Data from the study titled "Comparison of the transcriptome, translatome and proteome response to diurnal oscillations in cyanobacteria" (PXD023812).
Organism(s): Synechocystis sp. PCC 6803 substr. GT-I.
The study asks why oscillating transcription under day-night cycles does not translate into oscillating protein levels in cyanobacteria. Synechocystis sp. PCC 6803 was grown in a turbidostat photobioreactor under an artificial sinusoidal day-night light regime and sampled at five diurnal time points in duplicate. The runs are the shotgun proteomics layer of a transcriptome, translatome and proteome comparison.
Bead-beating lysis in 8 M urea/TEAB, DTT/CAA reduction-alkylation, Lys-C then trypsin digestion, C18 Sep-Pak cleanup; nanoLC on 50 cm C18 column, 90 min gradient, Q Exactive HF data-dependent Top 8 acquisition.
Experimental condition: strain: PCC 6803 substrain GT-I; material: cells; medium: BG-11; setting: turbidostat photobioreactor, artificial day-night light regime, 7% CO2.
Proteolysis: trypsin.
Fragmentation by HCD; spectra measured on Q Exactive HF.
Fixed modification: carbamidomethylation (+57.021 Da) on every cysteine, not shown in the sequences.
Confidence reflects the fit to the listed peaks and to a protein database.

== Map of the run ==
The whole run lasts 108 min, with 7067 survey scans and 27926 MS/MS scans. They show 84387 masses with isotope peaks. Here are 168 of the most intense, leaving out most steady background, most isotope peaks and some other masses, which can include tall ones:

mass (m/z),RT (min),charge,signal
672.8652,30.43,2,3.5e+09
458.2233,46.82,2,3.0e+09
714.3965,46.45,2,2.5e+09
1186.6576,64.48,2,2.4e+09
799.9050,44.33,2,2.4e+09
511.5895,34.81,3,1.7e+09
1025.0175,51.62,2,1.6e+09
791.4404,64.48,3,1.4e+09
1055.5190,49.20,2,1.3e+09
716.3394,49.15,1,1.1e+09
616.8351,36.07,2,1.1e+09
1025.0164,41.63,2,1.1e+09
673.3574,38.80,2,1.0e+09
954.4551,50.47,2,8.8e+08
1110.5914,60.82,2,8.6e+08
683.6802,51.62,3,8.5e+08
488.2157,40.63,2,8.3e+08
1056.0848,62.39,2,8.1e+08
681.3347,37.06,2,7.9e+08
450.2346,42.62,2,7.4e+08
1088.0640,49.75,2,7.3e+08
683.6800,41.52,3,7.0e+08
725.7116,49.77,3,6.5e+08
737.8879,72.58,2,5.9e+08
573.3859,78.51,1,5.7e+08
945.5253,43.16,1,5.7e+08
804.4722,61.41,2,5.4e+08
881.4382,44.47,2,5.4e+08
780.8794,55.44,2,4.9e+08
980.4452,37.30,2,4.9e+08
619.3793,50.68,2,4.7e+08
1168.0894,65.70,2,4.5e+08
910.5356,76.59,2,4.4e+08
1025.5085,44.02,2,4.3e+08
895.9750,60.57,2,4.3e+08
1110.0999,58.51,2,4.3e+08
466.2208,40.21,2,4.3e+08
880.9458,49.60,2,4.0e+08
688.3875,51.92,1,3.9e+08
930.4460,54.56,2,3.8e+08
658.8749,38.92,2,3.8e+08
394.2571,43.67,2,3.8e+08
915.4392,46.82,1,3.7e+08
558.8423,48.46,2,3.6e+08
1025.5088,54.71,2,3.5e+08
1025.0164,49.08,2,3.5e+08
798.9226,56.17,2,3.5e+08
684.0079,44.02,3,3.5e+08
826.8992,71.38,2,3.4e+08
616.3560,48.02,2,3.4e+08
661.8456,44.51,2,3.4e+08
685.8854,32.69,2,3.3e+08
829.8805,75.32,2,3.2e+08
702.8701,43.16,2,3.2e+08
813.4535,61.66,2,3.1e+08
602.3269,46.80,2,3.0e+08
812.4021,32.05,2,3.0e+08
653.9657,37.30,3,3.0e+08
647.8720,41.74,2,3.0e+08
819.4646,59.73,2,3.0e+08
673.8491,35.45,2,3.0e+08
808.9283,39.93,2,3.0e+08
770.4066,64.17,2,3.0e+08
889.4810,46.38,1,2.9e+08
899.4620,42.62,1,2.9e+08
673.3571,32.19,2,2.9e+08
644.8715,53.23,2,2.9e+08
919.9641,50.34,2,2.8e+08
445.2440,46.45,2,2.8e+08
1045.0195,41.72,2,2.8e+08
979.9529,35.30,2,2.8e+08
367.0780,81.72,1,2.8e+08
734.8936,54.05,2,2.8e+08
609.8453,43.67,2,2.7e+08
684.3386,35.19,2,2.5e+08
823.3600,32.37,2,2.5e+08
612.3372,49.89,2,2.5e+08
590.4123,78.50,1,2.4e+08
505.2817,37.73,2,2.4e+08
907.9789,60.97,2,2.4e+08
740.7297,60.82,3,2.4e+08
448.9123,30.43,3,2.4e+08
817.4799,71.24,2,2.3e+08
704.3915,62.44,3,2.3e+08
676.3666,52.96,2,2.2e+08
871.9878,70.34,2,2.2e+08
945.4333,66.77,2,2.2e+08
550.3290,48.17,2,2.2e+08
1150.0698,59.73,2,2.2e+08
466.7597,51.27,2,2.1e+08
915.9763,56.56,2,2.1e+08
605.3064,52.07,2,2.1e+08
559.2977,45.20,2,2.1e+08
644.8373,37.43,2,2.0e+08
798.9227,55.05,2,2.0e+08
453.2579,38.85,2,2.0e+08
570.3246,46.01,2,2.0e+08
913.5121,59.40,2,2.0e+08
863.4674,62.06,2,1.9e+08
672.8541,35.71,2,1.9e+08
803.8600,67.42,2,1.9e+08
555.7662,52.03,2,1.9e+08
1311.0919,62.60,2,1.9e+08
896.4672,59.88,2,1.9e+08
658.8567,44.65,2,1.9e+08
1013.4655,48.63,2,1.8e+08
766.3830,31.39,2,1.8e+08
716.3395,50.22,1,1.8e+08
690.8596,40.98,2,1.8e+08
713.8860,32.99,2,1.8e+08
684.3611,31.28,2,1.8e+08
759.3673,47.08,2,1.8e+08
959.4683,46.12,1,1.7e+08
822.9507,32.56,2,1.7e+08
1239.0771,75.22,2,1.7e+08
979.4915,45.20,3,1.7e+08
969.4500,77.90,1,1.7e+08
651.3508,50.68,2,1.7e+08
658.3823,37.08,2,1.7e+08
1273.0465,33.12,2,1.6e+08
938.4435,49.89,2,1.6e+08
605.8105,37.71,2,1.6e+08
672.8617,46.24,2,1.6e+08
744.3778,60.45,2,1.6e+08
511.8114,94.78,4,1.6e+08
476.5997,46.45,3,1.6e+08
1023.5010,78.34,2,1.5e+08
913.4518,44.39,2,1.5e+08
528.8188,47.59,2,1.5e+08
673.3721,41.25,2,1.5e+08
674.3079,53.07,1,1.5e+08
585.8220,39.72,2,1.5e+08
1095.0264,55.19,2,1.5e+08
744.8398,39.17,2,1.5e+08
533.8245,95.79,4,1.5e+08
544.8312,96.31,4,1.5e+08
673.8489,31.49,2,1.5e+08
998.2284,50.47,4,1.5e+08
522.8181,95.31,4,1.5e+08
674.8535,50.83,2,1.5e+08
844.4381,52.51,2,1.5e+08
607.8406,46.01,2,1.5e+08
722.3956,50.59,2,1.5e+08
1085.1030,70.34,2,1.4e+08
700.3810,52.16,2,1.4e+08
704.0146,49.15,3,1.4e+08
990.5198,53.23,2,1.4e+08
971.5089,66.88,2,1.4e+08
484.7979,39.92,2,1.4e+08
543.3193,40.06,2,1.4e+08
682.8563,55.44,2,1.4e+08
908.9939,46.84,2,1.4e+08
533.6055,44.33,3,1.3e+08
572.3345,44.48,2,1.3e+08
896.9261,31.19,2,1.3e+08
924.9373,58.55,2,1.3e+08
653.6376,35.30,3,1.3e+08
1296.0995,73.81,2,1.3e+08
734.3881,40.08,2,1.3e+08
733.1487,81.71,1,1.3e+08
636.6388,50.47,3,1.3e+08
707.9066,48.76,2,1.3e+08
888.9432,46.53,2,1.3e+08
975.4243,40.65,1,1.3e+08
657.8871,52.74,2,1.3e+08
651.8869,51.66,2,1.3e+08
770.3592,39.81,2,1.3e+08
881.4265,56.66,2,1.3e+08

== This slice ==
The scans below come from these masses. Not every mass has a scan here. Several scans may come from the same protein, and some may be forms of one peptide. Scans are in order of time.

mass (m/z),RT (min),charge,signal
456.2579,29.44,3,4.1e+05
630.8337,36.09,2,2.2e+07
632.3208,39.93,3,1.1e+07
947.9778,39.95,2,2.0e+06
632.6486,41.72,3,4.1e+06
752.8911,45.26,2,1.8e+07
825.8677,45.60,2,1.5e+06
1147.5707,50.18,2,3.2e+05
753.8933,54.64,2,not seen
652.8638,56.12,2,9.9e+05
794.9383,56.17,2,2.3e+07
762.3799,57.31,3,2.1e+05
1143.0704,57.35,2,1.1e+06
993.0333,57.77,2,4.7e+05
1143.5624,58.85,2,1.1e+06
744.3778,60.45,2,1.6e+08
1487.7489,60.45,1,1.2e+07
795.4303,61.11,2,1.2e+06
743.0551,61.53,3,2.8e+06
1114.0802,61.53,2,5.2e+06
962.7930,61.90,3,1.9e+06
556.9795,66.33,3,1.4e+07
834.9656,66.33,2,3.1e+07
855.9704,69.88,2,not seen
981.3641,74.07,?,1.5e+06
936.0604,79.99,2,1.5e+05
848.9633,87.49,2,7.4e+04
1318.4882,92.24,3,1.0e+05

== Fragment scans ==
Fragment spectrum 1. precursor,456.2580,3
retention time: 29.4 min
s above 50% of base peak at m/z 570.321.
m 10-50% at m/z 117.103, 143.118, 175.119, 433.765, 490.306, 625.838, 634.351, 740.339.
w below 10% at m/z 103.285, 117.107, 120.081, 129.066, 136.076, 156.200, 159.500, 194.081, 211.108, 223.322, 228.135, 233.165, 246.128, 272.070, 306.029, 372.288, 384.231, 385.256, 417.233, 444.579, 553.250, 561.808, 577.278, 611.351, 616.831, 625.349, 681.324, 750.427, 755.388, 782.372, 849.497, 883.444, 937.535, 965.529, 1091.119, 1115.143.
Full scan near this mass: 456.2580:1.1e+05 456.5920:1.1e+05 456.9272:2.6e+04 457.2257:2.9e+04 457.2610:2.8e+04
Marked peaks: {"y(1)+ +R": 175.119, "y(3)+ +PL": 385.256, "y(5)+ +PE": 611.351, "y(6)++ +R": 384.231, "y(7)++ +V": 433.765, "y(8)++ +L": 490.306, "y(9)++ +C": 570.321, "y(10)++ +Q": 634.351, "b(2)+ +VQ": 228.135, "y(6)-NH3+": 750.427, "y(7)-NH3+": 849.497, "y(9)-NH3++": 561.808, "y(10)-H2O++": 625.349, "y(10)-NH3++": 625.838, "b(2)-NH3+": 211.108}
Best hit: VQCLVRPEPLR
Confidence: very strong
Source protein: Slr2122 protein (slr2122, P73989)

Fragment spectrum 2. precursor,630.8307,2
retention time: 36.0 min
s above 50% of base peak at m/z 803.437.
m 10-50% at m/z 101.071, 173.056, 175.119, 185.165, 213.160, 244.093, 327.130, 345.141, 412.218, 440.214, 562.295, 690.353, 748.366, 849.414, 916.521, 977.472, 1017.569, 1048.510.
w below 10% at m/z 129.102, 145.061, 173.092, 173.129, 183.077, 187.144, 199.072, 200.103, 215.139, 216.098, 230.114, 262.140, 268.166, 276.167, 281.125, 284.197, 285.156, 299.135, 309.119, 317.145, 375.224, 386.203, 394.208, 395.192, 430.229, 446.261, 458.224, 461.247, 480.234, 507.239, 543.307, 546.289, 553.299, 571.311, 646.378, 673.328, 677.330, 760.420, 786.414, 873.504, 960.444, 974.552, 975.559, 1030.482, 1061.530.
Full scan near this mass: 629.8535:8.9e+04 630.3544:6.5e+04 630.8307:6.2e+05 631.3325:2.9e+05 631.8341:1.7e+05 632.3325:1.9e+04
Marked peaks: {"y(1)+ +R": 175.119, "y(2)+ +T": 276.167, "y(4)+ +NA": 461.247, "y(5)+ +T": 562.295, "y(6)+ +Q": 690.353, "y(7)+ +L": 803.437, "y(8)+ +I": 916.521, "y(9)+ +T": 1017.569, "b(2)+ +N(deam)G": 173.056, "b(3)+ +A": 244.093, "b(4)+ +T": 345.141, "b(5)+ +I": 458.224, "b(6)+ +L": 571.311, "y(6)-NH3+": 673.328, "y(7)-NH3+": 786.414, "b(4)-H2O+": 327.130, "b(5)-H2O+": 440.214, "b(6)-H2O+": 553.299, "a(2)+": 145.061, "a(3)+": 216.098, "a(4)+": 317.145, "a(5)+": 430.229, "int. AT": 173.092, "int. TI-CO": 187.144, "int. TI": 215.139, "int. QT": 230.114, "imm Q": 101.071}
Best hit: N(deam)GATILQTNATR
Confidence: very strong
Source protein: Uncharacterized protein sll0103 (sll0103, Q55874)

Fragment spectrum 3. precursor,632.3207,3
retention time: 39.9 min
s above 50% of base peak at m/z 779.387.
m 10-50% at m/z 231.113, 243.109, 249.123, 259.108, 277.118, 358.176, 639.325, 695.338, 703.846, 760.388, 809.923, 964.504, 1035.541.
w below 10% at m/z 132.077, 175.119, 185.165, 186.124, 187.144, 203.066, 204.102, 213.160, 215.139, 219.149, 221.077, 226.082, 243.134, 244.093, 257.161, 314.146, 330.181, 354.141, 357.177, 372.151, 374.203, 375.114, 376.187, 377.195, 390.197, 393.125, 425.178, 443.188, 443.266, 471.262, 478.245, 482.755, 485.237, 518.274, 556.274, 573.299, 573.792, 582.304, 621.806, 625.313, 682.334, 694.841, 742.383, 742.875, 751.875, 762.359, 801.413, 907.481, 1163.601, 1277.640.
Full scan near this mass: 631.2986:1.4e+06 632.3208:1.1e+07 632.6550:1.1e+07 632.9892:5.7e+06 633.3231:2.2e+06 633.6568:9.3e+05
Marked peaks: {"y(1)+ +R": 175.119, "y(3)+ +AM": 377.195, "y(4)+ +T": 478.245, "y(5)+ +F": 625.313, "y(6)+ +G": 682.334, "y(7)+ +P": 779.387, "y(7)++": 390.197, "y(8)+ +K": 907.481, "y(9)+ +G": 964.504, "y(9)++": 482.755, "y(10)+ +A": 1035.541, "y(10)++": 518.274, "y(11)+ +Q": 1163.601, "y(11)++": 582.304, "y(12)+ +N": 1277.640, "y(12)++": 639.325, "y(13)++ +E": 703.846, "y(14)++ +L": 760.388, "y(15)++ +V": 809.923, "b(2)+ +EF": 277.118, "b(3)+ +V": 376.187, "y(4)-NH3++": 231.113, "y(7)-NH3+": 762.359, "y(11)-H2O++": 573.299, "y(11)-NH3++": 573.792, "y(13)-H2O++": 694.841, "y(13)-NH3++": 695.338, "y(14)-NH3++": 751.875, "y(15)-NH3++": 801.413, "b(2)-H2O+": 259.108, "b(3)-H2O+": 358.176, "b(4)-H2O+": 471.262, "a(2)+": 249.123, "int. VL-CO": 185.165, "int. GK": 186.124, "int. VL": 213.160, "int. LE-CO": 215.139, "int. EN-H2O": 226.082, "int. NQ": 243.109, "int. LE": 243.134, "int. EN": 244.093, "int. AGK": 257.161, "int. NQA": 314.146, "int. ENQ-H2O": 354.141, "int. LEN": 357.177, "int. ENQ": 372.151, "int. ENQA": 443.188, "int. LENQ": 485.237}
Best hit: EFVLENQAGKPGFTAMR
Confidence: very strong
Source protein: Ketol-acid reductoisomerase (NADP(+)) (ilvC, P29107)

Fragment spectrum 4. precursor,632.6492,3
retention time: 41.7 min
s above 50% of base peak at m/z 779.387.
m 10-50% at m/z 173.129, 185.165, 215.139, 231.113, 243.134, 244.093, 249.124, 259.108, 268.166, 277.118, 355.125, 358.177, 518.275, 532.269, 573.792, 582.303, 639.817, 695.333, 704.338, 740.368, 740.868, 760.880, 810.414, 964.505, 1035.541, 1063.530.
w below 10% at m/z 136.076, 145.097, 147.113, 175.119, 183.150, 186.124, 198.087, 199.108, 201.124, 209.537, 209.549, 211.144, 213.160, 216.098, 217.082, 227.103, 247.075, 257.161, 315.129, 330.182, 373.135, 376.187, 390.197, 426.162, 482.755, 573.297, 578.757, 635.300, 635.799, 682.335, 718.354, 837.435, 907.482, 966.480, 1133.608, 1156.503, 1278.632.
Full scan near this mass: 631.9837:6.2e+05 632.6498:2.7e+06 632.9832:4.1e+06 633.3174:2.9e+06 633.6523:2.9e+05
Relative to scan 3, the neutral mass is about 0.99 Da heavier. The peaks in common include that scan's y(7)+, y(7)++, y(8)+, y(9)+, y(9)++, y(10)+, y(10)++ and y(11)++. Moved by the same mass, divided by the ion's charge: that scan's y(12)+ to 1278.632, y(12)++ to 639.817, y(13)++ to 704.338, y(14)++ to 760.880, y(15)++ to 810.414.
Marked peaks: {"y(1)+ +R": 175.119, "y(6)+": 682.335, "y(7)+ +P": 779.387, "y(7)++": 390.197, "y(8)+ +K": 907.482, "y(9)+ +G": 964.505, "y(9)++": 482.755, "y(10)+ +A": 1035.541, "y(10)++": 518.275, "y(11)++ +Q": 582.303, "y(12)+ +N(deam)": 1278.632, "y(12)++": 639.817, "y(13)++ +E": 704.338, "y(14)++ +L": 760.880, "y(15)++ +V": 810.414, "b(2)+ +EF": 277.118, "b(3)+ +V": 376.187, "y(4)-NH3++": 231.113, "y(11)-H2O++": 573.297, "y(11)-NH3++": 573.792, "y(13)-H2O++": 695.333, "b(2)-H2O+": 259.108, "b(3)-H2O+": 358.177, "a(2)+": 249.124, "int. VL-CO": 185.165, "int. GK": 186.124, "int. VL": 213.160, "int. LE-CO": 215.139, "int. N(deam)Q-CO": 216.098, "int. LE": 243.134, "int. N(deam)Q": 244.093, "int. AGK": 257.161, "int. N(deam)QA": 315.129, "int. EN(deam)Q-H2O": 355.125, "int. EN(deam)Q": 373.135}
Best hit: EFVLEN(deam)QAGKPGFTAMR
Confidence: very strong
Source protein: Ketol-acid reductoisomerase (NADP(+)) (ilvC, P29107)

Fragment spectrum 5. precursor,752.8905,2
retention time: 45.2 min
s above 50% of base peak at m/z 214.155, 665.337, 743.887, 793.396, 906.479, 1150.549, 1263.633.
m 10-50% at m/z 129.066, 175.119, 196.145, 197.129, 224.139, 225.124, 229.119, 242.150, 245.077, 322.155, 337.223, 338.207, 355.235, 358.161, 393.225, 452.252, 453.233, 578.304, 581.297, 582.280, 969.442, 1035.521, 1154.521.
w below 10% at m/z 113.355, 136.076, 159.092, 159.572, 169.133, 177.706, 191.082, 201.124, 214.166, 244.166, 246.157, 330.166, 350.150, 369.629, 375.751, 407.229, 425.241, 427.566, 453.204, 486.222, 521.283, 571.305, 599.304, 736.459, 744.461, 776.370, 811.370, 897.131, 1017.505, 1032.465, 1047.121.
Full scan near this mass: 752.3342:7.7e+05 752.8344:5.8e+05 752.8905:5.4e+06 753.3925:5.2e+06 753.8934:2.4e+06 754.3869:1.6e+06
Marked peaks: {"y(1)+ +R": 175.119, "y(2)+ +A": 246.157, "y(3)+ +F": 393.225, "y(4)+ +Q": 521.283, "y(5)+ +G": 578.304, "y(6)+ +S": 665.337, "y(7)+ +Q": 793.396, "y(8)+ +I": 906.479, "y(9)+ +E": 1035.521, "y(10)+ +D": 1150.549, "y(11)+ +L": 1263.633, "b(2)+ +QI": 242.150, "b(3)+ +L": 355.235, "b(5)+ +DE": 599.304, "y(7)-NH3+": 776.370, "y(9)-H2O+": 1017.505, "b(2)-H2O+": 224.139, "b(2)-NH3+": 225.124, "b(3)-H2O+": 337.223, "b(3)-NH3+": 338.207, "b(4)-H2O+": 452.252, "b(4)-NH3+": 453.233, "b(5)-H2O+": 581.297, "b(5)-NH3+": 582.280, "a(2)+": 214.155, "a(5)+": 571.305, "precursor-H2O++": 743.887, "int. LD-CO": 201.124, "int. LD": 229.119, "int. DE": 245.077, "int. LDE": 358.161, "int. DEIQ": 486.222}
Best hit: QILDEIQSGQFAR
Confidence: very strong
Source protein: Ketol-acid reductoisomerase (NADP(+)) (ilvC, P29107)

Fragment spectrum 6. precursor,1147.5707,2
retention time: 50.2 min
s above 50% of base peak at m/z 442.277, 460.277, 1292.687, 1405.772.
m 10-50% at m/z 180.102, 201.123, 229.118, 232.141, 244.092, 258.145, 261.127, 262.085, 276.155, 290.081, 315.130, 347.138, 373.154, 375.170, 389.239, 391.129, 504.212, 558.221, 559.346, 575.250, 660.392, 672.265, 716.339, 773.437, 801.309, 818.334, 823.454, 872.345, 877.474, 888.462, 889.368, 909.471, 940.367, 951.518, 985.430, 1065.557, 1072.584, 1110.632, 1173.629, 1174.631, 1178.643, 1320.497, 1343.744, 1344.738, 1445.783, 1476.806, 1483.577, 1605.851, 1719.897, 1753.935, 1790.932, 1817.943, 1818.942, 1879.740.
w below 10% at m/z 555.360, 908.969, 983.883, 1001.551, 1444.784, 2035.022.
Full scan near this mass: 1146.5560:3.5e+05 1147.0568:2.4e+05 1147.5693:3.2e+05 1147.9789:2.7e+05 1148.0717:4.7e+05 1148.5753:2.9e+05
Marked peaks: {"y(2)+ +EK": 276.155, "y(3)+ +L": 389.239, "y(4)+ +A": 460.277, "y(5)+ +V": 559.346, "y(6)+ +T": 660.392, "y(7)+ +Y": 823.454, "y(8)+ +Q": 951.518, "y(9)+ +N": 1065.557, "y(10)+ +L": 1178.643, "y(11)+ +N": 1292.687, "y(12)+ +I": 1405.772, "y(13)+ +A": 1476.806, "y(14)+ +E": 1605.851, "y(15)+ +N": 1719.897, "y(16)+ +A": 1790.932, "b(2)+ +LM(ox)": 261.127, "b(3)+ +N": 375.170, "b(4)+ +E": 504.212, "b(5)+ +A": 575.250, "b(7)+ +NE": 818.334, "b(8)+ +A": 889.368, "y(2)-H2O+": 258.145, "b(5)-NH3+": 558.221, "b(6)-NH3+": 672.265, "b(7)-NH3+": 801.309, "b(8)-NH3+": 872.345, "b(9)-NH3+": 985.430, "int. TV": 201.123, "int. NE": 244.092, "int. M(ox)N": 262.085, "int. NEA": 315.130, "int. M(ox)NE": 391.129}
Best hit: LM(ox)NEANEAINLNQYTVALEK
Confidence: very strong
Source protein: Slr1160 protein (slr1160, P74233)
Probably mixed in: SVCEPM(ox)QTGITAIDAM(ox)IPIGR, 2+, precursor 1146.55. Ions: y(2)+ 232.141, b(3)+ 347.138, y(4)+ 442.277, y(5)+ 555.360, y(7)+ 773.437, y(8)+ 888.462, y(9)+ 1001.551, y(10)+ 1072.584, y(11)+ 1173.629, y(13)+ 1343.744, y(14)+ 1444.784

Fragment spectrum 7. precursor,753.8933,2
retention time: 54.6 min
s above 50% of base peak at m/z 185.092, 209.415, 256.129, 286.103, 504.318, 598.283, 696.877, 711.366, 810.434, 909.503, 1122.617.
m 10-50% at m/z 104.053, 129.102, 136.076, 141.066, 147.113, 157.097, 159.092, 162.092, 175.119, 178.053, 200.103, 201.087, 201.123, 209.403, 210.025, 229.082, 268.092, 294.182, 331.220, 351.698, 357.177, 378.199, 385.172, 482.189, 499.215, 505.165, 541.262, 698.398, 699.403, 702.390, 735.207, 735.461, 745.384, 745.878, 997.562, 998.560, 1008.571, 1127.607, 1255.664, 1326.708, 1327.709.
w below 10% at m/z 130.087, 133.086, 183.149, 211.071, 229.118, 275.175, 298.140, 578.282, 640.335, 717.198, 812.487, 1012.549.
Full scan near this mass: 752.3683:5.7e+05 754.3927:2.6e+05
Marked peaks: {"y(1)+ +K": 147.113, "y(4)+ +SGS": 378.199, "y(5)+ +Y": 541.262, "y(7)+ +GL": 711.366, "y(8)+ +V": 810.434, "y(9)+ +V": 909.503, "y(10)+ +V": 1008.571, "y(11)+ +N": 1122.617, "b(2)+ +(+26)-DS": 229.082, "b(3)+ +G": 286.103, "b(4)+ +V": 385.172, "b(5)+ +N": 499.215, "b(6)+ +V": 598.283, "y(1)-H2O+": 129.102, "y(1)-NH3+": 130.087, "b(2)-H2O+": 211.071, "b(3)-H2O+": 268.092, "b(5)-NH3+": 482.189, "a(2)+": 201.087, "a(4)+": 357.177, "precursor-NH3++": 745.384, "imm Y": 136.076}
Best hit: (+26)-DSGVNVVVGLYSGSK
Confidence: strong
Source protein: Ketol-acid reductoisomerase (NADP(+)) (ilvC, P29107)

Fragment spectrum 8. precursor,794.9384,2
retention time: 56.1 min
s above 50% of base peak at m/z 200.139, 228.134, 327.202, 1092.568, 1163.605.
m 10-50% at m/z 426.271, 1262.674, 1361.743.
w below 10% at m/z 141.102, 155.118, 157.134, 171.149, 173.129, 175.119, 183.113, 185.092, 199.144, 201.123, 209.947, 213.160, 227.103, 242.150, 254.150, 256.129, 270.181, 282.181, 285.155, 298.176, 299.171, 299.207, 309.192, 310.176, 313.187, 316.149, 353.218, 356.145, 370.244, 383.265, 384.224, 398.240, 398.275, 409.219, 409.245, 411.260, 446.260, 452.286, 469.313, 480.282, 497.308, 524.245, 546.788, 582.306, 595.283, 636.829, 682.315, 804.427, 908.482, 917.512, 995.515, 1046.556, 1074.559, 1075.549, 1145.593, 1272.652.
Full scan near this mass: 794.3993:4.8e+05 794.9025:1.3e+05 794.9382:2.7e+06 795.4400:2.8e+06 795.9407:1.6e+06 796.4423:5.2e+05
Marked peaks: {"y(1)+ +R": 175.119, "y(3)+ +FS": 409.219, "y(4)+ +D": 524.245, "y(5)+ +A": 595.283, "y(6)+ +S": 682.315, "y(8)+ +IL": 908.482, "y(9)+ +S": 995.515, "y(10)+ +P": 1092.568, "y(10)++": 546.788, "y(11)+ +A": 1163.605, "y(11)++": 582.306, "y(12)+ +V": 1262.674, "y(13)+ +V": 1361.743, "b(2)+ +NI": 228.134, "b(3)+ +V": 327.202, "b(4)+ +V": 426.271, "b(5)+ +A": 497.308, "y(10)-H2O+": 1074.559, "y(10)-NH3+": 1075.549, "y(11)-H2O+": 1145.593, "b(3)-H2O+": 309.192, "b(3)-NH3+": 310.176, "b(4)-NH3+": 409.245, "b(5)-NH3+": 480.282, "a(2)+": 200.139, "a(3)+": 299.207, "a(4)+": 398.275, "a(5)+": 469.313, "int. VV-CO": 171.149, "int. SI-CO": 173.129, "int. SI-H2O": 183.113, "int. PS": 185.092, "int. VV": 199.144, "int. SI": 201.123, "int. IV": 213.160, "int. APS": 256.129, "int. VVA": 270.181, "int. PSI": 298.176, "int. IVVA": 383.265, "int. PSIL": 411.260}
Best hit: NIVVAPSILSADFSR
Confidence: very strong
Source protein: Ribulose-phosphate 3-epimerase (rpe, P74061)

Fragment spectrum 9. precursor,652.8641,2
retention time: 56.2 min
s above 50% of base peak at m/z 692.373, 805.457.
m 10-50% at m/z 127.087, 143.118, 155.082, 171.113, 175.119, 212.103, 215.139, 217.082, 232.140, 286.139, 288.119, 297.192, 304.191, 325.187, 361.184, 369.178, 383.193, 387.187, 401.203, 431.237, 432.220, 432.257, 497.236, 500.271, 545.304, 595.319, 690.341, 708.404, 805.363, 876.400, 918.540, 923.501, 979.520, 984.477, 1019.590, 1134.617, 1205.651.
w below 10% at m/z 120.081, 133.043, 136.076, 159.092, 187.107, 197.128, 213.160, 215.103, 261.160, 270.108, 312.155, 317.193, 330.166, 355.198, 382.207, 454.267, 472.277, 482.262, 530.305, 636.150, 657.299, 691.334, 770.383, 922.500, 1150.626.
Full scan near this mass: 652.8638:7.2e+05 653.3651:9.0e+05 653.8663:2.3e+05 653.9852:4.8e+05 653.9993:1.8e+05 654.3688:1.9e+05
Marked peaks: {"y(1)+ +R": 175.119, "y(2)+ +G": 232.140, "y(3)+ +E": 361.184, "y(4)+ +A": 432.220, "y(5)+ +L": 545.304, "y(6)+ +F": 692.373, "y(7)+ +L": 805.457, "y(8)+ +L": 918.540, "y(9)+ +T": 1019.590, "y(10)+ +D": 1134.617, "y(11)+ +A": 1205.651, "b(2)+ +VA": 171.113, "b(3)+ +D": 286.139, "b(4)+ +T": 387.187, "b(5)+ +L": 500.271, "b(4)-H2O+": 369.178, "b(5)-H2O+": 482.262, "a(2)+": 143.118, "a(5)+": 472.277, "int. TL-H2O": 197.128, "int. TL": 215.139, "int. DT": 217.082, "int. LF": 261.160, "int. ADT-H2O": 270.108, "int. ADT": 288.119, "int. DTL-H2O": 312.155, "int. DTL": 330.166, "int. ADTL": 401.203, "imm F": 120.081}
Best hit: VADTLLFLAEGR
Confidence: very strong
Source protein: Catabolite gene activator protein (sll1371, P74171)

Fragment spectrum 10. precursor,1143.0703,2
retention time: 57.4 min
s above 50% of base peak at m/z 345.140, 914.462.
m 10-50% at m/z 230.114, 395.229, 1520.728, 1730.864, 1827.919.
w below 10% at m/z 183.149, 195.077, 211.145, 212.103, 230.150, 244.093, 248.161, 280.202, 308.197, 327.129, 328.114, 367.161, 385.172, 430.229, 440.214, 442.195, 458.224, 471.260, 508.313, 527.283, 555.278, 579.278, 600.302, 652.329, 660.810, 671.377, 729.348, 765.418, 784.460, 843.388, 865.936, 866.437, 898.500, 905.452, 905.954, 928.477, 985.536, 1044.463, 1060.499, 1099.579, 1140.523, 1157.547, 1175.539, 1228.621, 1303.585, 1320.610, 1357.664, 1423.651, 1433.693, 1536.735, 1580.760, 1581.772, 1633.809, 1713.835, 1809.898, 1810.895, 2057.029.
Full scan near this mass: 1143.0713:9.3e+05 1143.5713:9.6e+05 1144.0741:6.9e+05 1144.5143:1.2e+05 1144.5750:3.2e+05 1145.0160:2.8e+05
Marked peaks: {"y(2)+ +TK": 248.161, "y(3)+ +F": 395.229, "y(4)+ +L": 508.313, "y(5)+ +Y": 671.377, "y(6)+ +L": 784.460, "y(7)+ +N": 898.500, "y(8)+ +S": 985.536, "y(9)+ +N": 1099.579, "y(10)+ +E": 1228.621, "y(11)+ +E": 1357.664, "y(12)+ +Y": 1520.728, "y(13)+ +I": 1633.809, "y(14)+ +P": 1730.864, "y(14)++": 865.936, "y(15)+ +P": 1827.919, "y(15)++": 914.462, "b(2)+ +TQ": 230.114, "b(3)+ +D": 345.140, "b(4)+ +L": 458.224, "b(5)+ +P": 555.278, "b(6)+ +P": 652.329, "b(7)+ +I": 765.418, "b(8)+ +Y": 928.477, "y(2)-H2O+": 230.150, "y(14)-NH3+": 1713.835, "y(15)-H2O+": 1809.898, "y(15)-NH3+": 1810.895, "y(15)-H2O++": 905.452, "y(15)-NH3++": 905.954, "b(2)-H2O+": 212.103, "b(3)-H2O+": 327.129, "b(3)-NH3+": 328.114, "b(4)-H2O+": 440.214, "a(4)+": 430.229, "a(5)+": 527.283, "int. LP-CO": 183.149, "int. LP": 211.145, "int. QD": 244.093, "int. LPP": 308.197, "int. PPIY": 471.260, "int. PPIYE": 600.302, "int. PPIYEE": 729.348, "y(14)++ isotope": 866.437}
Best hit: TQDLPPIYEENSNLYLFTK
Confidence: very strong
Source protein: Slr2122 protein (slr2122, P73989)

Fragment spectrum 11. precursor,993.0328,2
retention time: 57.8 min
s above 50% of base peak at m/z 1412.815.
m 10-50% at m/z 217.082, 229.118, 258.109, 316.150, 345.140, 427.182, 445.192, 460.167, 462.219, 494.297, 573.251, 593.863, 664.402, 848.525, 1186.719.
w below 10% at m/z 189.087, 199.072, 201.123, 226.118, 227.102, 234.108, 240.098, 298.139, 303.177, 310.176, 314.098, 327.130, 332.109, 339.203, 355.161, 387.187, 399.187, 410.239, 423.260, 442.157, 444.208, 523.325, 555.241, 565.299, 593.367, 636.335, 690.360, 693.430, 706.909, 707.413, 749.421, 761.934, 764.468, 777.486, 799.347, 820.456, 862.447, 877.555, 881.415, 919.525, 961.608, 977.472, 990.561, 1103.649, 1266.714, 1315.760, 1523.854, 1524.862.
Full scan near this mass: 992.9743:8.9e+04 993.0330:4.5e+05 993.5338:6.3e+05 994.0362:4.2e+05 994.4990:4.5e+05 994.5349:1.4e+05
Marked peaks: {"y(2)+ +YK": 310.176, "y(3)+ +L": 423.260, "y(4)+ +A": 494.297, "y(5)+ +V": 593.367, "y(6)+ +A": 664.402, "y(7)+ +I": 777.486, "y(8)+ +A": 848.525, "y(9)+ +L": 961.608, "y(11)+ +PQ": 1186.719, "y(11)++": 593.863, "y(12)+ +E": 1315.760, "y(13)+ +P": 1412.815, "y(13)++": 706.909, "b(2)+ +ID": 229.118, "b(3)+ +S": 316.150, "b(4)+ +E": 445.192, "b(5)+ +Q": 573.251, "b(7)+ +PE": 799.347, "y(14)-NH3+": 1523.854, "y(14)-H2O++": 761.934, "b(3)-H2O+": 298.139, "b(4)-H2O+": 427.182, "b(5)-H2O+": 555.241, "a(2)+": 201.123, "int. SE-CO": 189.087, "int. SE-H2O": 199.072, "int. SE": 217.082, "int. QP": 226.118, "int. PE": 227.102, "int. EQ-H2O": 240.098, "int. EQ": 258.109, "int. DSE-H2O": 314.098, "int. SEQ-H2O": 327.130, "int. DSE": 332.109, "int. PQL": 339.203, "int. SEQ": 345.140, "int. EQP": 355.161, "int. PQLA": 410.239, "int. DSEQ": 460.167, "int. PQLAI": 523.325, "int. PEPQL": 565.299, "int. PEPQLA": 636.335, "y(13)++ isotope": 707.413, "y(14)-NH3+ isotope": 1524.862}
Best hit: IDSEQPEPQLAIAVALYK
Confidence: very strong
Source protein: Sll0837 protein (sll0837, P73762)

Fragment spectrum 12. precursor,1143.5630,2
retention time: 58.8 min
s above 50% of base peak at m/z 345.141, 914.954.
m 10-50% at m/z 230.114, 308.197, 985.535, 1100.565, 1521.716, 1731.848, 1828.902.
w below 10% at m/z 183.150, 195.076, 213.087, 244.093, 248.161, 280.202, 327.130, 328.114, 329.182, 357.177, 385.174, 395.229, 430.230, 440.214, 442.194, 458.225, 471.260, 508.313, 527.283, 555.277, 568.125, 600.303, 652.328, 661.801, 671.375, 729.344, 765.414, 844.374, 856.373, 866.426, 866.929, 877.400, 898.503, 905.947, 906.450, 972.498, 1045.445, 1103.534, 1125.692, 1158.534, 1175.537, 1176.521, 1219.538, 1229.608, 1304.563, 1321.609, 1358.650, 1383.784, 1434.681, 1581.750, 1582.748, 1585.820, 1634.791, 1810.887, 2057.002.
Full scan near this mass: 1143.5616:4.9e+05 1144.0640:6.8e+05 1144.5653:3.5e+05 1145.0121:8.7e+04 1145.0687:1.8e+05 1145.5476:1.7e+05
Compared with scan 10, this peptide measures about 0.99 Da heavier. The peaks in common include scan 10's b(6)+, b(7)+, y(2)+, y(3)+, y(4)+, y(5)+, y(7)+ and y(8)+. Shifted by that mass: that scan's y(9)+ to 1100.565, y(10)+ to 1229.608, y(11)+ to 1358.650, y(12)+ to 1521.716, y(13)+ to 1634.791.
Marked peaks: {"y(2)+ +TK": 248.161, "y(3)+ +F": 395.229, "y(4)+ +L": 508.313, "y(5)+ +Y": 671.375, "y(7)+ +NL": 898.503, "y(8)+ +S": 985.535, "y(9)+ +N(deam)": 1100.565, "y(10)+ +E": 1229.608, "y(11)+ +E": 1358.650, "y(12)+ +Y": 1521.716, "y(13)+ +I": 1634.791, "y(14)+ +P": 1731.848, "y(14)++": 866.426, "y(15)+ +P": 1828.902, "y(15)++": 914.954, "y(17)+ +DL": 2057.002, "b(2)+ +TQ": 230.114, "b(3)+ +D": 345.141, "b(4)+ +L": 458.225, "b(5)+ +P": 555.277, "b(6)+ +P": 652.328, "b(7)+ +I": 765.414, "y(15)-H2O+": 1810.887, "y(15)-H2O++": 905.947, "b(2)-NH3+": 213.087, "b(3)-H2O+": 327.130, "b(3)-NH3+": 328.114, "b(4)-H2O+": 440.214, "a(4)+": 430.230, "a(5)+": 527.283, "int. QD": 244.093, "int. LPP": 308.197, "int. QDL": 357.177, "int. PPIY": 471.260, "int. PPIYE": 600.303, "int. PPIYEE": 729.344, "y(14)++ isotope": 866.929, "y(15)-H2O++ isotope": 906.450}
Best hit: TQDLPPIYEEN(deam)SNLYLFTK
Confidence: very strong
Source protein: Slr2122 protein (slr2122, P73989)

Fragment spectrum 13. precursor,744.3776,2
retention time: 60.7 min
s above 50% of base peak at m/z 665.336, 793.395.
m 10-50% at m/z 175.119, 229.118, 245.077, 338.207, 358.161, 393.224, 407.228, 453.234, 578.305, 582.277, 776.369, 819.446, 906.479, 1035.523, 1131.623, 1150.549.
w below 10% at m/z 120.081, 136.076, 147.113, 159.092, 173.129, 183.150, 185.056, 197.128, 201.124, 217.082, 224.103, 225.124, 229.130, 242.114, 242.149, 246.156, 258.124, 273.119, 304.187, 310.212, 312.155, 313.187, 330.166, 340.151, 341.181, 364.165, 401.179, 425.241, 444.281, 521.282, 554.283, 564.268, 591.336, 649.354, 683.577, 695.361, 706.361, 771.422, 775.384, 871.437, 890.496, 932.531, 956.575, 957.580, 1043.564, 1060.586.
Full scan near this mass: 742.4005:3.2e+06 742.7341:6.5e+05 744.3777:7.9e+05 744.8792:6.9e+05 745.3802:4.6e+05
Against scan 5, this peptide measures about 17.03 Da lighter. The peaks in common include that scan's y(3)+, y(4)+, y(5)+, y(6)+, y(7)+, y(8)+, y(9)+ and y(10)+. Moved by the same mass: scan 5's b(2)+ to 225.124, b(3)+ to 338.207, b(5)+ to 582.277.
Marked peaks: {"y(1)+ +R": 175.119, "y(2)+ +A": 246.156, "y(3)+ +F": 393.224, "y(4)+ +Q": 521.282, "y(5)+ +G": 578.305, "y(6)+ +S": 665.336, "y(7)+ +Q": 793.395, "y(8)+ +I": 906.479, "y(9)+ +E": 1035.523, "y(10)+ +D": 1150.549, "b(2)+ +(pyro)-QI": 225.124, "b(3)+ +L": 338.207, "b(4)+ +D": 453.234, "b(5)+ +E": 582.277, "b(6)+ +I": 695.361, "y(2)-NH3+": 229.130, "y(7)-H2O+": 775.384, "y(7)-NH3+": 776.369, "b(5)-H2O+": 564.268, "a(2)+": 197.128, "a(3)+": 310.212, "a(4)+": 425.241, "a(5)+": 554.283, "int. LD-CO": 201.124, "int. DE-CO": 217.082, "int. LD": 229.118, "int. IQ": 242.149, "int. DE": 245.077, "int. QSG": 273.119, "int. LDE-H2O": 340.151, "int. LDE": 358.161, "int. QSGQ": 401.179, "imm F": 120.081}
Best hit: (pyro)-QILDEIQSGQFAR
Confidence: very strong
Source protein: Ketol-acid reductoisomerase (NADP(+)) (ilvC, P29107)

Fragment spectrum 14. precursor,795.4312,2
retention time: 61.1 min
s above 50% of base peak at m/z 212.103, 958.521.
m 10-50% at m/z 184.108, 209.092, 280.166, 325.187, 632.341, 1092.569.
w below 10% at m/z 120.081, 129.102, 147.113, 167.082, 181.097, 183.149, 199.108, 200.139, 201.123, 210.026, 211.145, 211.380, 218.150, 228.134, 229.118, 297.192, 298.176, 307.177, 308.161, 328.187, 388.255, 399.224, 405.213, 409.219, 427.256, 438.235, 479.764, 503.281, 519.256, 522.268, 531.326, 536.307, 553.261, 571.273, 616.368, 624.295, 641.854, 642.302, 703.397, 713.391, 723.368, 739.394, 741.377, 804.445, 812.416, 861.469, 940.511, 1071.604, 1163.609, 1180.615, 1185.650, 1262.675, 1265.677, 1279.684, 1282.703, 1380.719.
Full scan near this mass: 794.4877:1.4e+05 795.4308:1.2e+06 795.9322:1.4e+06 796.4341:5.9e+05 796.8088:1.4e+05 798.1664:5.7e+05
Marked peaks: {"y(3)+ +FSR": 409.219, "y(10)+": 1092.569, "y(11)+ +A": 1163.609, "y(12)+ +V": 1262.675, "b(2)+ +N(deam)I": 229.118, "b(3)+ +V": 328.187, "b(4)+ +V": 427.256, "a(2)+": 201.123, "imm F": 120.081}
Best hit: N(deam)IVVAPSILSADFSR
Confidence: very weak
Source protein: Ribulose-phosphate 3-epimerase (rpe, P74061), if the peptide is right

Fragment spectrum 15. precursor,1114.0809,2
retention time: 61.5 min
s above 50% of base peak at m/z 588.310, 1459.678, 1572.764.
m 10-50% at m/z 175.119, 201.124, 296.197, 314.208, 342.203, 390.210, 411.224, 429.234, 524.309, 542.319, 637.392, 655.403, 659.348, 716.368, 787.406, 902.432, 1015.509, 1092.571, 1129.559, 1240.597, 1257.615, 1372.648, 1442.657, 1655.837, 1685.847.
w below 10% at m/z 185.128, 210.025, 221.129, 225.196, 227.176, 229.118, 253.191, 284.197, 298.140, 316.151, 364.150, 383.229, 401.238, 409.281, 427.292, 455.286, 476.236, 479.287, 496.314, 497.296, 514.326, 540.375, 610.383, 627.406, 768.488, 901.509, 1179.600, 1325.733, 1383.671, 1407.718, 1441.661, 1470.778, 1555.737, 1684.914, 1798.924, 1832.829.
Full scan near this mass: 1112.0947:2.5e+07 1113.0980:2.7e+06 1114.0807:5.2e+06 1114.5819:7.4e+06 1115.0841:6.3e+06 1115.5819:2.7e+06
Marked peaks: {"y(1)+ +R": 175.119, "y(3)+ +SQ": 390.210, "y(5)+ +PT": 588.310, "y(6)+ +A": 659.348, "y(7)+ +G": 716.368, "y(8)+ +A": 787.406, "y(9)+ +D": 902.432, "y(10)+ +L": 1015.509, "y(11)+ +N": 1129.559, "y(12)+ +Q": 1257.615, "y(13)+ +D": 1372.648, "y(14)+ +S": 1459.678, "y(15)+ +L": 1572.764, "y(16)+ +L": 1685.847, "y(17)+ +L": 1798.924, "b(2)+ +ID": 229.118, "b(3)+ +L": 342.203, "b(4)+ +S": 429.234, "b(5)+ +L": 542.319, "b(6)+ +L": 655.403, "b(7)+ +L": 768.488, "b(12)+": 1325.733, "y(12)-NH3+": 1240.597, "y(14)-H2O+": 1441.661, "y(14)-NH3+": 1442.657, "y(15)-NH3+": 1555.737, "b(4)-H2O+": 411.224, "b(5)-H2O+": 524.309, "b(6)-H2O+": 637.392, "a(2)+": 201.124, "a(3)+": 314.208, "a(4)+": 401.238, "a(5)+": 514.326, "a(6)+": 627.406, "int. LL": 227.176, "int. DLS-H2O": 298.140, "int. DLS": 316.151, "int. LSLL": 427.292}
Best hit: IDLSLLLSDQNLDAGAPTSQR
Confidence: very strong
Source protein: Uncharacterized protein sll0103 (sll0103, Q55874)

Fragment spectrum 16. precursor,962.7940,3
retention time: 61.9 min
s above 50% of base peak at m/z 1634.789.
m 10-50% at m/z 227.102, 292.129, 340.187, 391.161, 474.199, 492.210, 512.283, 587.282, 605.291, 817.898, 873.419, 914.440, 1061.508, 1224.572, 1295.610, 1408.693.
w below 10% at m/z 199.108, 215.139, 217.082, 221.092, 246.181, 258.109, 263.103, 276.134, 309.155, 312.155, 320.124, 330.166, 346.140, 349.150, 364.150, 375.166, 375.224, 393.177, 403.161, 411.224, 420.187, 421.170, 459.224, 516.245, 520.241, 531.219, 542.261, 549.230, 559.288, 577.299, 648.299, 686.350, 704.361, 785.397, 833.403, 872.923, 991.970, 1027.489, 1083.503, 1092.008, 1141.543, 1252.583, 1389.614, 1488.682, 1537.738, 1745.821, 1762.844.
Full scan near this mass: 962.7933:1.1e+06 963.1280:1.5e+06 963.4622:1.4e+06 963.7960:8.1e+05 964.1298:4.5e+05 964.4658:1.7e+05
Marked peaks: {"y(2)+ +VK": 246.181, "y(3)+ +E": 375.224, "y(4)+ +H": 512.283, "y(6)+ +CL": 785.397, "y(7)+ +E": 914.440, "y(8)+ +F": 1061.508, "y(9)+ +Y": 1224.572, "y(10)+ +A": 1295.610, "y(11)+ +L": 1408.693, "y(12)+ +E": 1537.738, "y(13)+ +P": 1634.789, "y(13)++": 817.898, "y(14)+ +Q": 1762.844, "y(16)++ +GY": 991.970, "y(17)++ +A": 1027.489, "y(18)++ +E": 1092.008, "y(19)++ +V": 1141.543, "b(3)+ +AGF": 276.134, "b(4)+ +D": 391.161, "b(5)+ +T": 492.210, "b(6)+ +L": 605.291, "b(7)+ +V": 704.361, "b(8)+ +E": 833.403, "b(12)+": 1252.583, "y(14)-NH3+": 1745.821, "y(14)-H2O++": 872.923, "y(14)-NH3++": 873.419, "y(18)-NH3++": 1083.503, "b(5)-H2O+": 474.199, "b(6)-H2O+": 587.282, "b(7)-H2O+": 686.350, "a(6)+": 577.299, "int. PE-CO": 199.108, "int. TL": 215.139, "int. DT": 217.082, "int. GY": 221.092, "int. PE": 227.102, "int. EAG": 258.109, "int. FD": 263.103, "int. YQ": 292.129, "int. DTL-H2O": 312.155, "int. GFD": 320.124, "int. DTL": 330.166, "int. PEL": 340.187, "int. FDT-H2O": 346.140, "int. GYQ": 349.150, "int. FDT": 364.150, "int. ECL": 403.161, "int. PELA": 411.224, "int. AGYQ": 420.187, "int. GFDT": 421.170}
Best hit: AGFDTLVEAGYQPELAYFECLHEVK
Confidence: very strong
Source protein: Ketol-acid reductoisomerase (NADP(+)) (ilvC, P29107)

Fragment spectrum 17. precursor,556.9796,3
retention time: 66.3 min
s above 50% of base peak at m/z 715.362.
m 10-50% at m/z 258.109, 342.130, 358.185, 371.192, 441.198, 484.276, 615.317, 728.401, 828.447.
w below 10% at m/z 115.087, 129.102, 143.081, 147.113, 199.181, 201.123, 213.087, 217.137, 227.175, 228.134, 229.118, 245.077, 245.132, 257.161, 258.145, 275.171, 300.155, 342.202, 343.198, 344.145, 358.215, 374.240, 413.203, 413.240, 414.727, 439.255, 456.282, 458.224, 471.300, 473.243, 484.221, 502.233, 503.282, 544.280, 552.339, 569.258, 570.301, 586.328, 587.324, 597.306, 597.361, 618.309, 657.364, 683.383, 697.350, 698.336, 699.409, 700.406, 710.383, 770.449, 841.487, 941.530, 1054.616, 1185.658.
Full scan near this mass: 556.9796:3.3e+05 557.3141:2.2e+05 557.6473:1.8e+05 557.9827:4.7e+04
Marked peaks: {"y(1)+ +K": 147.113, "y(2)+ +Q": 275.171, "y(3)+ +V": 374.240, "y(4)+ +E": 503.282, "y(5)+ +D": 618.309, "y(6)+ +P": 715.362, "y(6)++": 358.185, "y(7)+ +L": 828.447, "y(7)++": 414.727, "y(8)+ +L": 941.530, "y(9)+ +I": 1054.616, "y(10)+ +M": 1185.658, "b(2)+ +AA": 143.081, "b(3)+ +D": 258.109, "b(4)+ +L": 371.192, "b(5)+ +I": 484.276, "b(6)+ +M": 615.317, "b(7)+ +I": 728.401, "b(8)+ +L": 841.487, "y(1)-H2O+": 129.102, "y(2)-H2O+": 257.161, "y(2)-NH3+": 258.145, "y(6)-H2O+": 697.350, "y(6)-NH3+": 698.336, "b(6)-H2O+": 597.306, "a(2)+": 115.087, "a(4)+": 343.198, "a(5)+": 456.282, "a(6)+": 587.324, "a(7)+": 700.406, "int. LI-CO": 199.181, "int. DL-CO": 201.123, "int. PD": 213.087, "int. IM-CO": 217.137, "int. LI": 227.175, "int. VQ": 228.134, "int. DL": 229.118, "int. DE": 245.077, "int. IM": 245.132, "int. ADL": 300.155, "int. PDE": 342.130, "int. DLI": 342.202, "int. DEV": 344.145, "int. LIM": 358.215, "int. ADLI": 413.240, "int. LLPD": 439.255, "int. PDEV": 441.198, "int. LIMI": 471.300, "int. DLIM": 473.243, "int. PDEVQ": 569.258}
Best hit: AADLIMILLPDEVQK
Confidence: very strong
Source protein: Ketol-acid reductoisomerase (NADP(+)) (ilvC, P29107)

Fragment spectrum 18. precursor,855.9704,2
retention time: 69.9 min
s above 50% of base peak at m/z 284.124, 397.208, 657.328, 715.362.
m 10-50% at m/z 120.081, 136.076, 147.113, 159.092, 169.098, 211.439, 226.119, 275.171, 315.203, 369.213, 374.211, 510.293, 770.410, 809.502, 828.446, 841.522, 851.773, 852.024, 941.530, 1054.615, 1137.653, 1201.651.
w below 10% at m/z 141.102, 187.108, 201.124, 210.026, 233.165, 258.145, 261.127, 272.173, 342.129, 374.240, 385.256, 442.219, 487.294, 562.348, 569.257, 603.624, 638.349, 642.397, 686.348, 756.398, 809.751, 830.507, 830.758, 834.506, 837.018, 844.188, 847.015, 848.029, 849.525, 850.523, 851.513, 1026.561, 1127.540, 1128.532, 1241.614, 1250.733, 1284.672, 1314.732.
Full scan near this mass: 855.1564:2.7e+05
Against scan 17, this peptide measures about 42.01 Da heavier. Recurring here: scan 17's y(1)+, y(2)+, y(3)+, y(6)+, y(7)+, y(8)+ and y(9)+. Shifted by that mass: that scan's b(6)+ to 657.328, b(7)+ to 770.410.
Marked peaks: {"y(1)+ +K": 147.113, "y(2)+ +Q": 275.171, "y(3)+ +V": 374.240, "y(6)+ +PDE": 715.362, "y(7)+ +L": 828.446, "y(8)+ +L": 941.530, "y(9)+ +I": 1054.615, "y(10)+ +M(ox)": 1201.651, "y(11)+ +I": 1314.732, "b(2)+ +(+26)-AA": 169.098, "b(3)+ +D": 284.124, "b(4)+ +L": 397.208, "b(5)+ +I": 510.293, "b(6)+ +M(ox)": 657.328, "b(7)+ +I": 770.410, "y(2)-NH3+": 258.145, "y(10)-CH4SO+": 1137.653, "y(11)-CH4SO+": 1250.733, "a(2)+": 141.102, "a(4)+": 369.213, "int. IM(ox)": 261.127, "int. PDE": 342.129, "int. LIM(ox)": 374.211, "int. LIM(ox)I": 487.294, "int. PDEVQ": 569.257}
Best hit: (+26)-AADLIM(ox)ILLPDEVQK
Confidence: strong
Source protein: Ketol-acid reductoisomerase (NADP(+)) (ilvC, P29107)

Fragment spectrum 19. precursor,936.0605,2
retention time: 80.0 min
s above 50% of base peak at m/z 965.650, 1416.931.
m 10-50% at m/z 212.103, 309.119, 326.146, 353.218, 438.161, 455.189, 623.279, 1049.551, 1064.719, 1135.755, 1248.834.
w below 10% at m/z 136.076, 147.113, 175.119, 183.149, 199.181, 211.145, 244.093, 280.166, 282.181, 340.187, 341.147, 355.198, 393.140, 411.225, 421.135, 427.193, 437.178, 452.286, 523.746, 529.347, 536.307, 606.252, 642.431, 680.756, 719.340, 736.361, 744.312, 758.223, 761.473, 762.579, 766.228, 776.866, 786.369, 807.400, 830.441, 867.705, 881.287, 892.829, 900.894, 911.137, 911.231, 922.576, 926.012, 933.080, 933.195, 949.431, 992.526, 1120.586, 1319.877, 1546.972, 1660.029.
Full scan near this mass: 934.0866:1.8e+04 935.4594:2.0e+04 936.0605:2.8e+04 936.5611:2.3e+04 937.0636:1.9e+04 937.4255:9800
Marked peaks: {"y(1)+ +R": 175.119, "y(4)+ +QII": 529.347, "y(5)+ +L": 642.431, "y(8)+ +PLL": 965.650, "y(9)+ +V": 1064.719, "y(10)+ +A": 1135.755, "y(11)+ +L": 1248.834, "y(12)+ +A": 1319.877, "y(13)+ +P": 1416.931, "y(15)+ +NE": 1660.029, "b(2)+ +(+26)-AN": 212.103, "b(3)+ +N": 326.146, "b(4)+ +E": 455.189, "b(6)+ +PA": 623.279, "b(7)+ +L": 736.361, "b(8)+ +A": 807.400, "b(3)-NH3+": 309.119, "b(4)-H2O+": 437.178, "b(4)-NH3+": 438.161, "b(6)-NH3+": 606.252, "b(7)-NH3+": 719.340, "a(4)+": 427.193, "int. PL-CO": 183.149, "int. PL": 211.145, "int. NE": 244.093, "int. PAL": 282.181, "int. NEP": 341.147, "int. PALA": 353.218, "int. EPAL": 411.225, "int. PALAV": 452.286}
Best hit: (+26)-ANNEPALAVPLLLQIIR
Confidence: moderate
Source protein: Slr1160 protein (slr1160, P74233), if the peptide is right

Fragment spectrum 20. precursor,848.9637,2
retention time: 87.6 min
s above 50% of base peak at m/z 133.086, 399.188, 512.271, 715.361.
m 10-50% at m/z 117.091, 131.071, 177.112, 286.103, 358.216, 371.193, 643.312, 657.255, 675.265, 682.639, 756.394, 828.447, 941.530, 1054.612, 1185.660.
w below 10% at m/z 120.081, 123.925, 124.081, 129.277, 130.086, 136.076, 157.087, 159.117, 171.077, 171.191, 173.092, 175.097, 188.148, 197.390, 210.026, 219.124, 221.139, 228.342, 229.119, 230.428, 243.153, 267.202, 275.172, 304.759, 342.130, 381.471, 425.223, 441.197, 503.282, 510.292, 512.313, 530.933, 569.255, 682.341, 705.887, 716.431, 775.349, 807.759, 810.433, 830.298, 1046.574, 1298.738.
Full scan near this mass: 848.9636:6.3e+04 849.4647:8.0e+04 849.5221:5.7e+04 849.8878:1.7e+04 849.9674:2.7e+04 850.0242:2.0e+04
Against scan 17, the neutral mass is about 28.00 Da heavier. Shared peaks include scan 17's y(2)+, y(4)+, y(6)+, y(7)+, y(8)+, y(9)+ and y(10)+. Shifted by that mass: that scan's b(2)+ to 171.077, b(3)+ to 286.103, b(4)+ to 399.188, b(5)+ to 512.271, b(6)+ to 643.312.
Marked peaks: {"y(2)+ +QK": 275.172, "y(4)+ +EV": 503.282, "y(6)+ +PD": 715.361, "y(7)+ +L": 828.447, "y(8)+ +L": 941.530, "y(9)+ +I": 1054.612, "y(10)+ +M": 1185.660, "y(11)+ +I": 1298.738, "b(2)+ +(fo)-AA": 171.077, "b(3)+ +D": 286.103, "b(4)+ +L": 399.188, "b(5)+ +I": 512.271, "b(6)+ +M": 643.312, "b(7)+ +I": 756.394, "y(1)-NH3+": 130.086, "y(7)-H2O+": 810.433, "a(4)+": 371.193, "int. DL": 229.119, "int. PDE": 342.130, "int. LIM": 358.216, "int. PDEV": 441.197, "int. PDEVQ": 569.255}
Best hit: (fo)-AADLIMILLPDEVQK
Confidence: strong
Source protein: Ketol-acid reductoisomerase (NADP(+)) (ilvC, P29107)

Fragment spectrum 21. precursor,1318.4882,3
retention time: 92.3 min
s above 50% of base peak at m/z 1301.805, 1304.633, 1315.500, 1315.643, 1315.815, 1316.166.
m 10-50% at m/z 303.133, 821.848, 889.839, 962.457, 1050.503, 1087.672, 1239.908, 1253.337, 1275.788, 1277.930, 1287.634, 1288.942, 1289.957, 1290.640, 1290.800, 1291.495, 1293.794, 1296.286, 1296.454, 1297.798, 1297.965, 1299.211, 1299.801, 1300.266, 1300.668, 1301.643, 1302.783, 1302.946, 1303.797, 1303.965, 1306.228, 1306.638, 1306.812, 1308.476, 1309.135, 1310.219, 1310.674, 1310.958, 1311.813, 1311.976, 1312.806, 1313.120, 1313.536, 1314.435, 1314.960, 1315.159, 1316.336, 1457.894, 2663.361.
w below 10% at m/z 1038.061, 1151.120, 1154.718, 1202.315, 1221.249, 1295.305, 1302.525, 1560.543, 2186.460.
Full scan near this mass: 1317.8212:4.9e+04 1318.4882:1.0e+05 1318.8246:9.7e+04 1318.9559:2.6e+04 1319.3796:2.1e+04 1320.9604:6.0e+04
Marked peaks: none made
Best hit: none found

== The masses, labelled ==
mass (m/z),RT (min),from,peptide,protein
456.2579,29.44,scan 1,VQCLVRPEPLR,Slr2122 protein (P73989)
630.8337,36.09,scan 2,N(deam)GATILQTNATR,sll0103
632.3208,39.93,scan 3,EFVLENQAGKPGFTAMR,ilvC
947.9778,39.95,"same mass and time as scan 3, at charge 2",EFVLENQAGKPGFTAMR,ilvC
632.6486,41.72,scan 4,EFVLEN(deam)QAGKPGFTAMR,ilvC
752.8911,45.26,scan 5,QILDEIQSGQFAR,ilvC
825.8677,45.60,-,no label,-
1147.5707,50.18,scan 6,LM(ox)NEANEAINLNQYTVALEK,Slr1160 protein (P74233)
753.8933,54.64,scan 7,(+26)-DSGVNVVVGLYSGSK,ilvC
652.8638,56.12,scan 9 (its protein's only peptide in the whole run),VADTLLFLAEGR,Catabolite gene activator protein (P74171) (rests on one peptide)
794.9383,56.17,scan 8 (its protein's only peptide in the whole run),NIVVAPSILSADFSR,rpe (rests on one peptide)
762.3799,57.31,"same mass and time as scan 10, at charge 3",TQDLPPIYEENSNLYLFTK,Slr2122 protein (P73989)
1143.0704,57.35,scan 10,TQDLPPIYEENSNLYLFTK,Slr2122 protein (P73989)
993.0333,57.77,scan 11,IDSEQPEPQLAIAVALYK,Sll0837 protein (P73762)
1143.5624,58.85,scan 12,TQDLPPIYEEN(deam)SNLYLFTK,Slr2122 protein (P73989)
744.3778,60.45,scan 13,(pyro)-QILDEIQSGQFAR,ilvC
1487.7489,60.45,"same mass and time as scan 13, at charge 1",(pyro)-QILDEIQSGQFAR,ilvC
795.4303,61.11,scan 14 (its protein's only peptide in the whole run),N(deam)IVVAPSILSADFSR (only a guess),"rpe, if the peptide is right (rests on one peptide)"
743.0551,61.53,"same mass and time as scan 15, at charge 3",IDLSLLLSDQNLDAGAPTSQR,sll0103
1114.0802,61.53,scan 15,IDLSLLLSDQNLDAGAPTSQR,sll0103
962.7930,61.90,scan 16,AGFDTLVEAGYQPELAYFECLHEVK,ilvC
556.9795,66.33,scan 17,AADLIMILLPDEVQK,ilvC
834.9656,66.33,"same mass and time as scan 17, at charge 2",AADLIMILLPDEVQK,ilvC
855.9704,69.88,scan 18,(+26)-AADLIM(ox)ILLPDEVQK,ilvC
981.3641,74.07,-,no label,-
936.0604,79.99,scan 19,(+26)-ANNEPALAVPLLLQIIR (uncertain),"Slr1160 protein (P74233), if the peptide is right"
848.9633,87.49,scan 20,(fo)-AADLIMILLPDEVQK,ilvC
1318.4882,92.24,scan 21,no label,-

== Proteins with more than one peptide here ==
- Scans 1, 10 and 12: 2 peptides of Slr2122 protein (slr2122, P73989). These scans cover residues 69-79 and 160-178 of its 225 residues.
- Scans 2 and 15: 2 peptides of Uncharacterized protein sll0103 (sll0103, Q55874). These scans cover residues 3-23 and 377-388 of its 420 residues.
- Scans 3, 4, 5, 7, 13, 16, 17, 18 and 20: 5 peptides of Ketol-acid reductoisomerase (NADP(+)) (ilvC, P29107). These scans cover residues 38-52, 73-87, 209-233 and 277-306 of its 331 residues.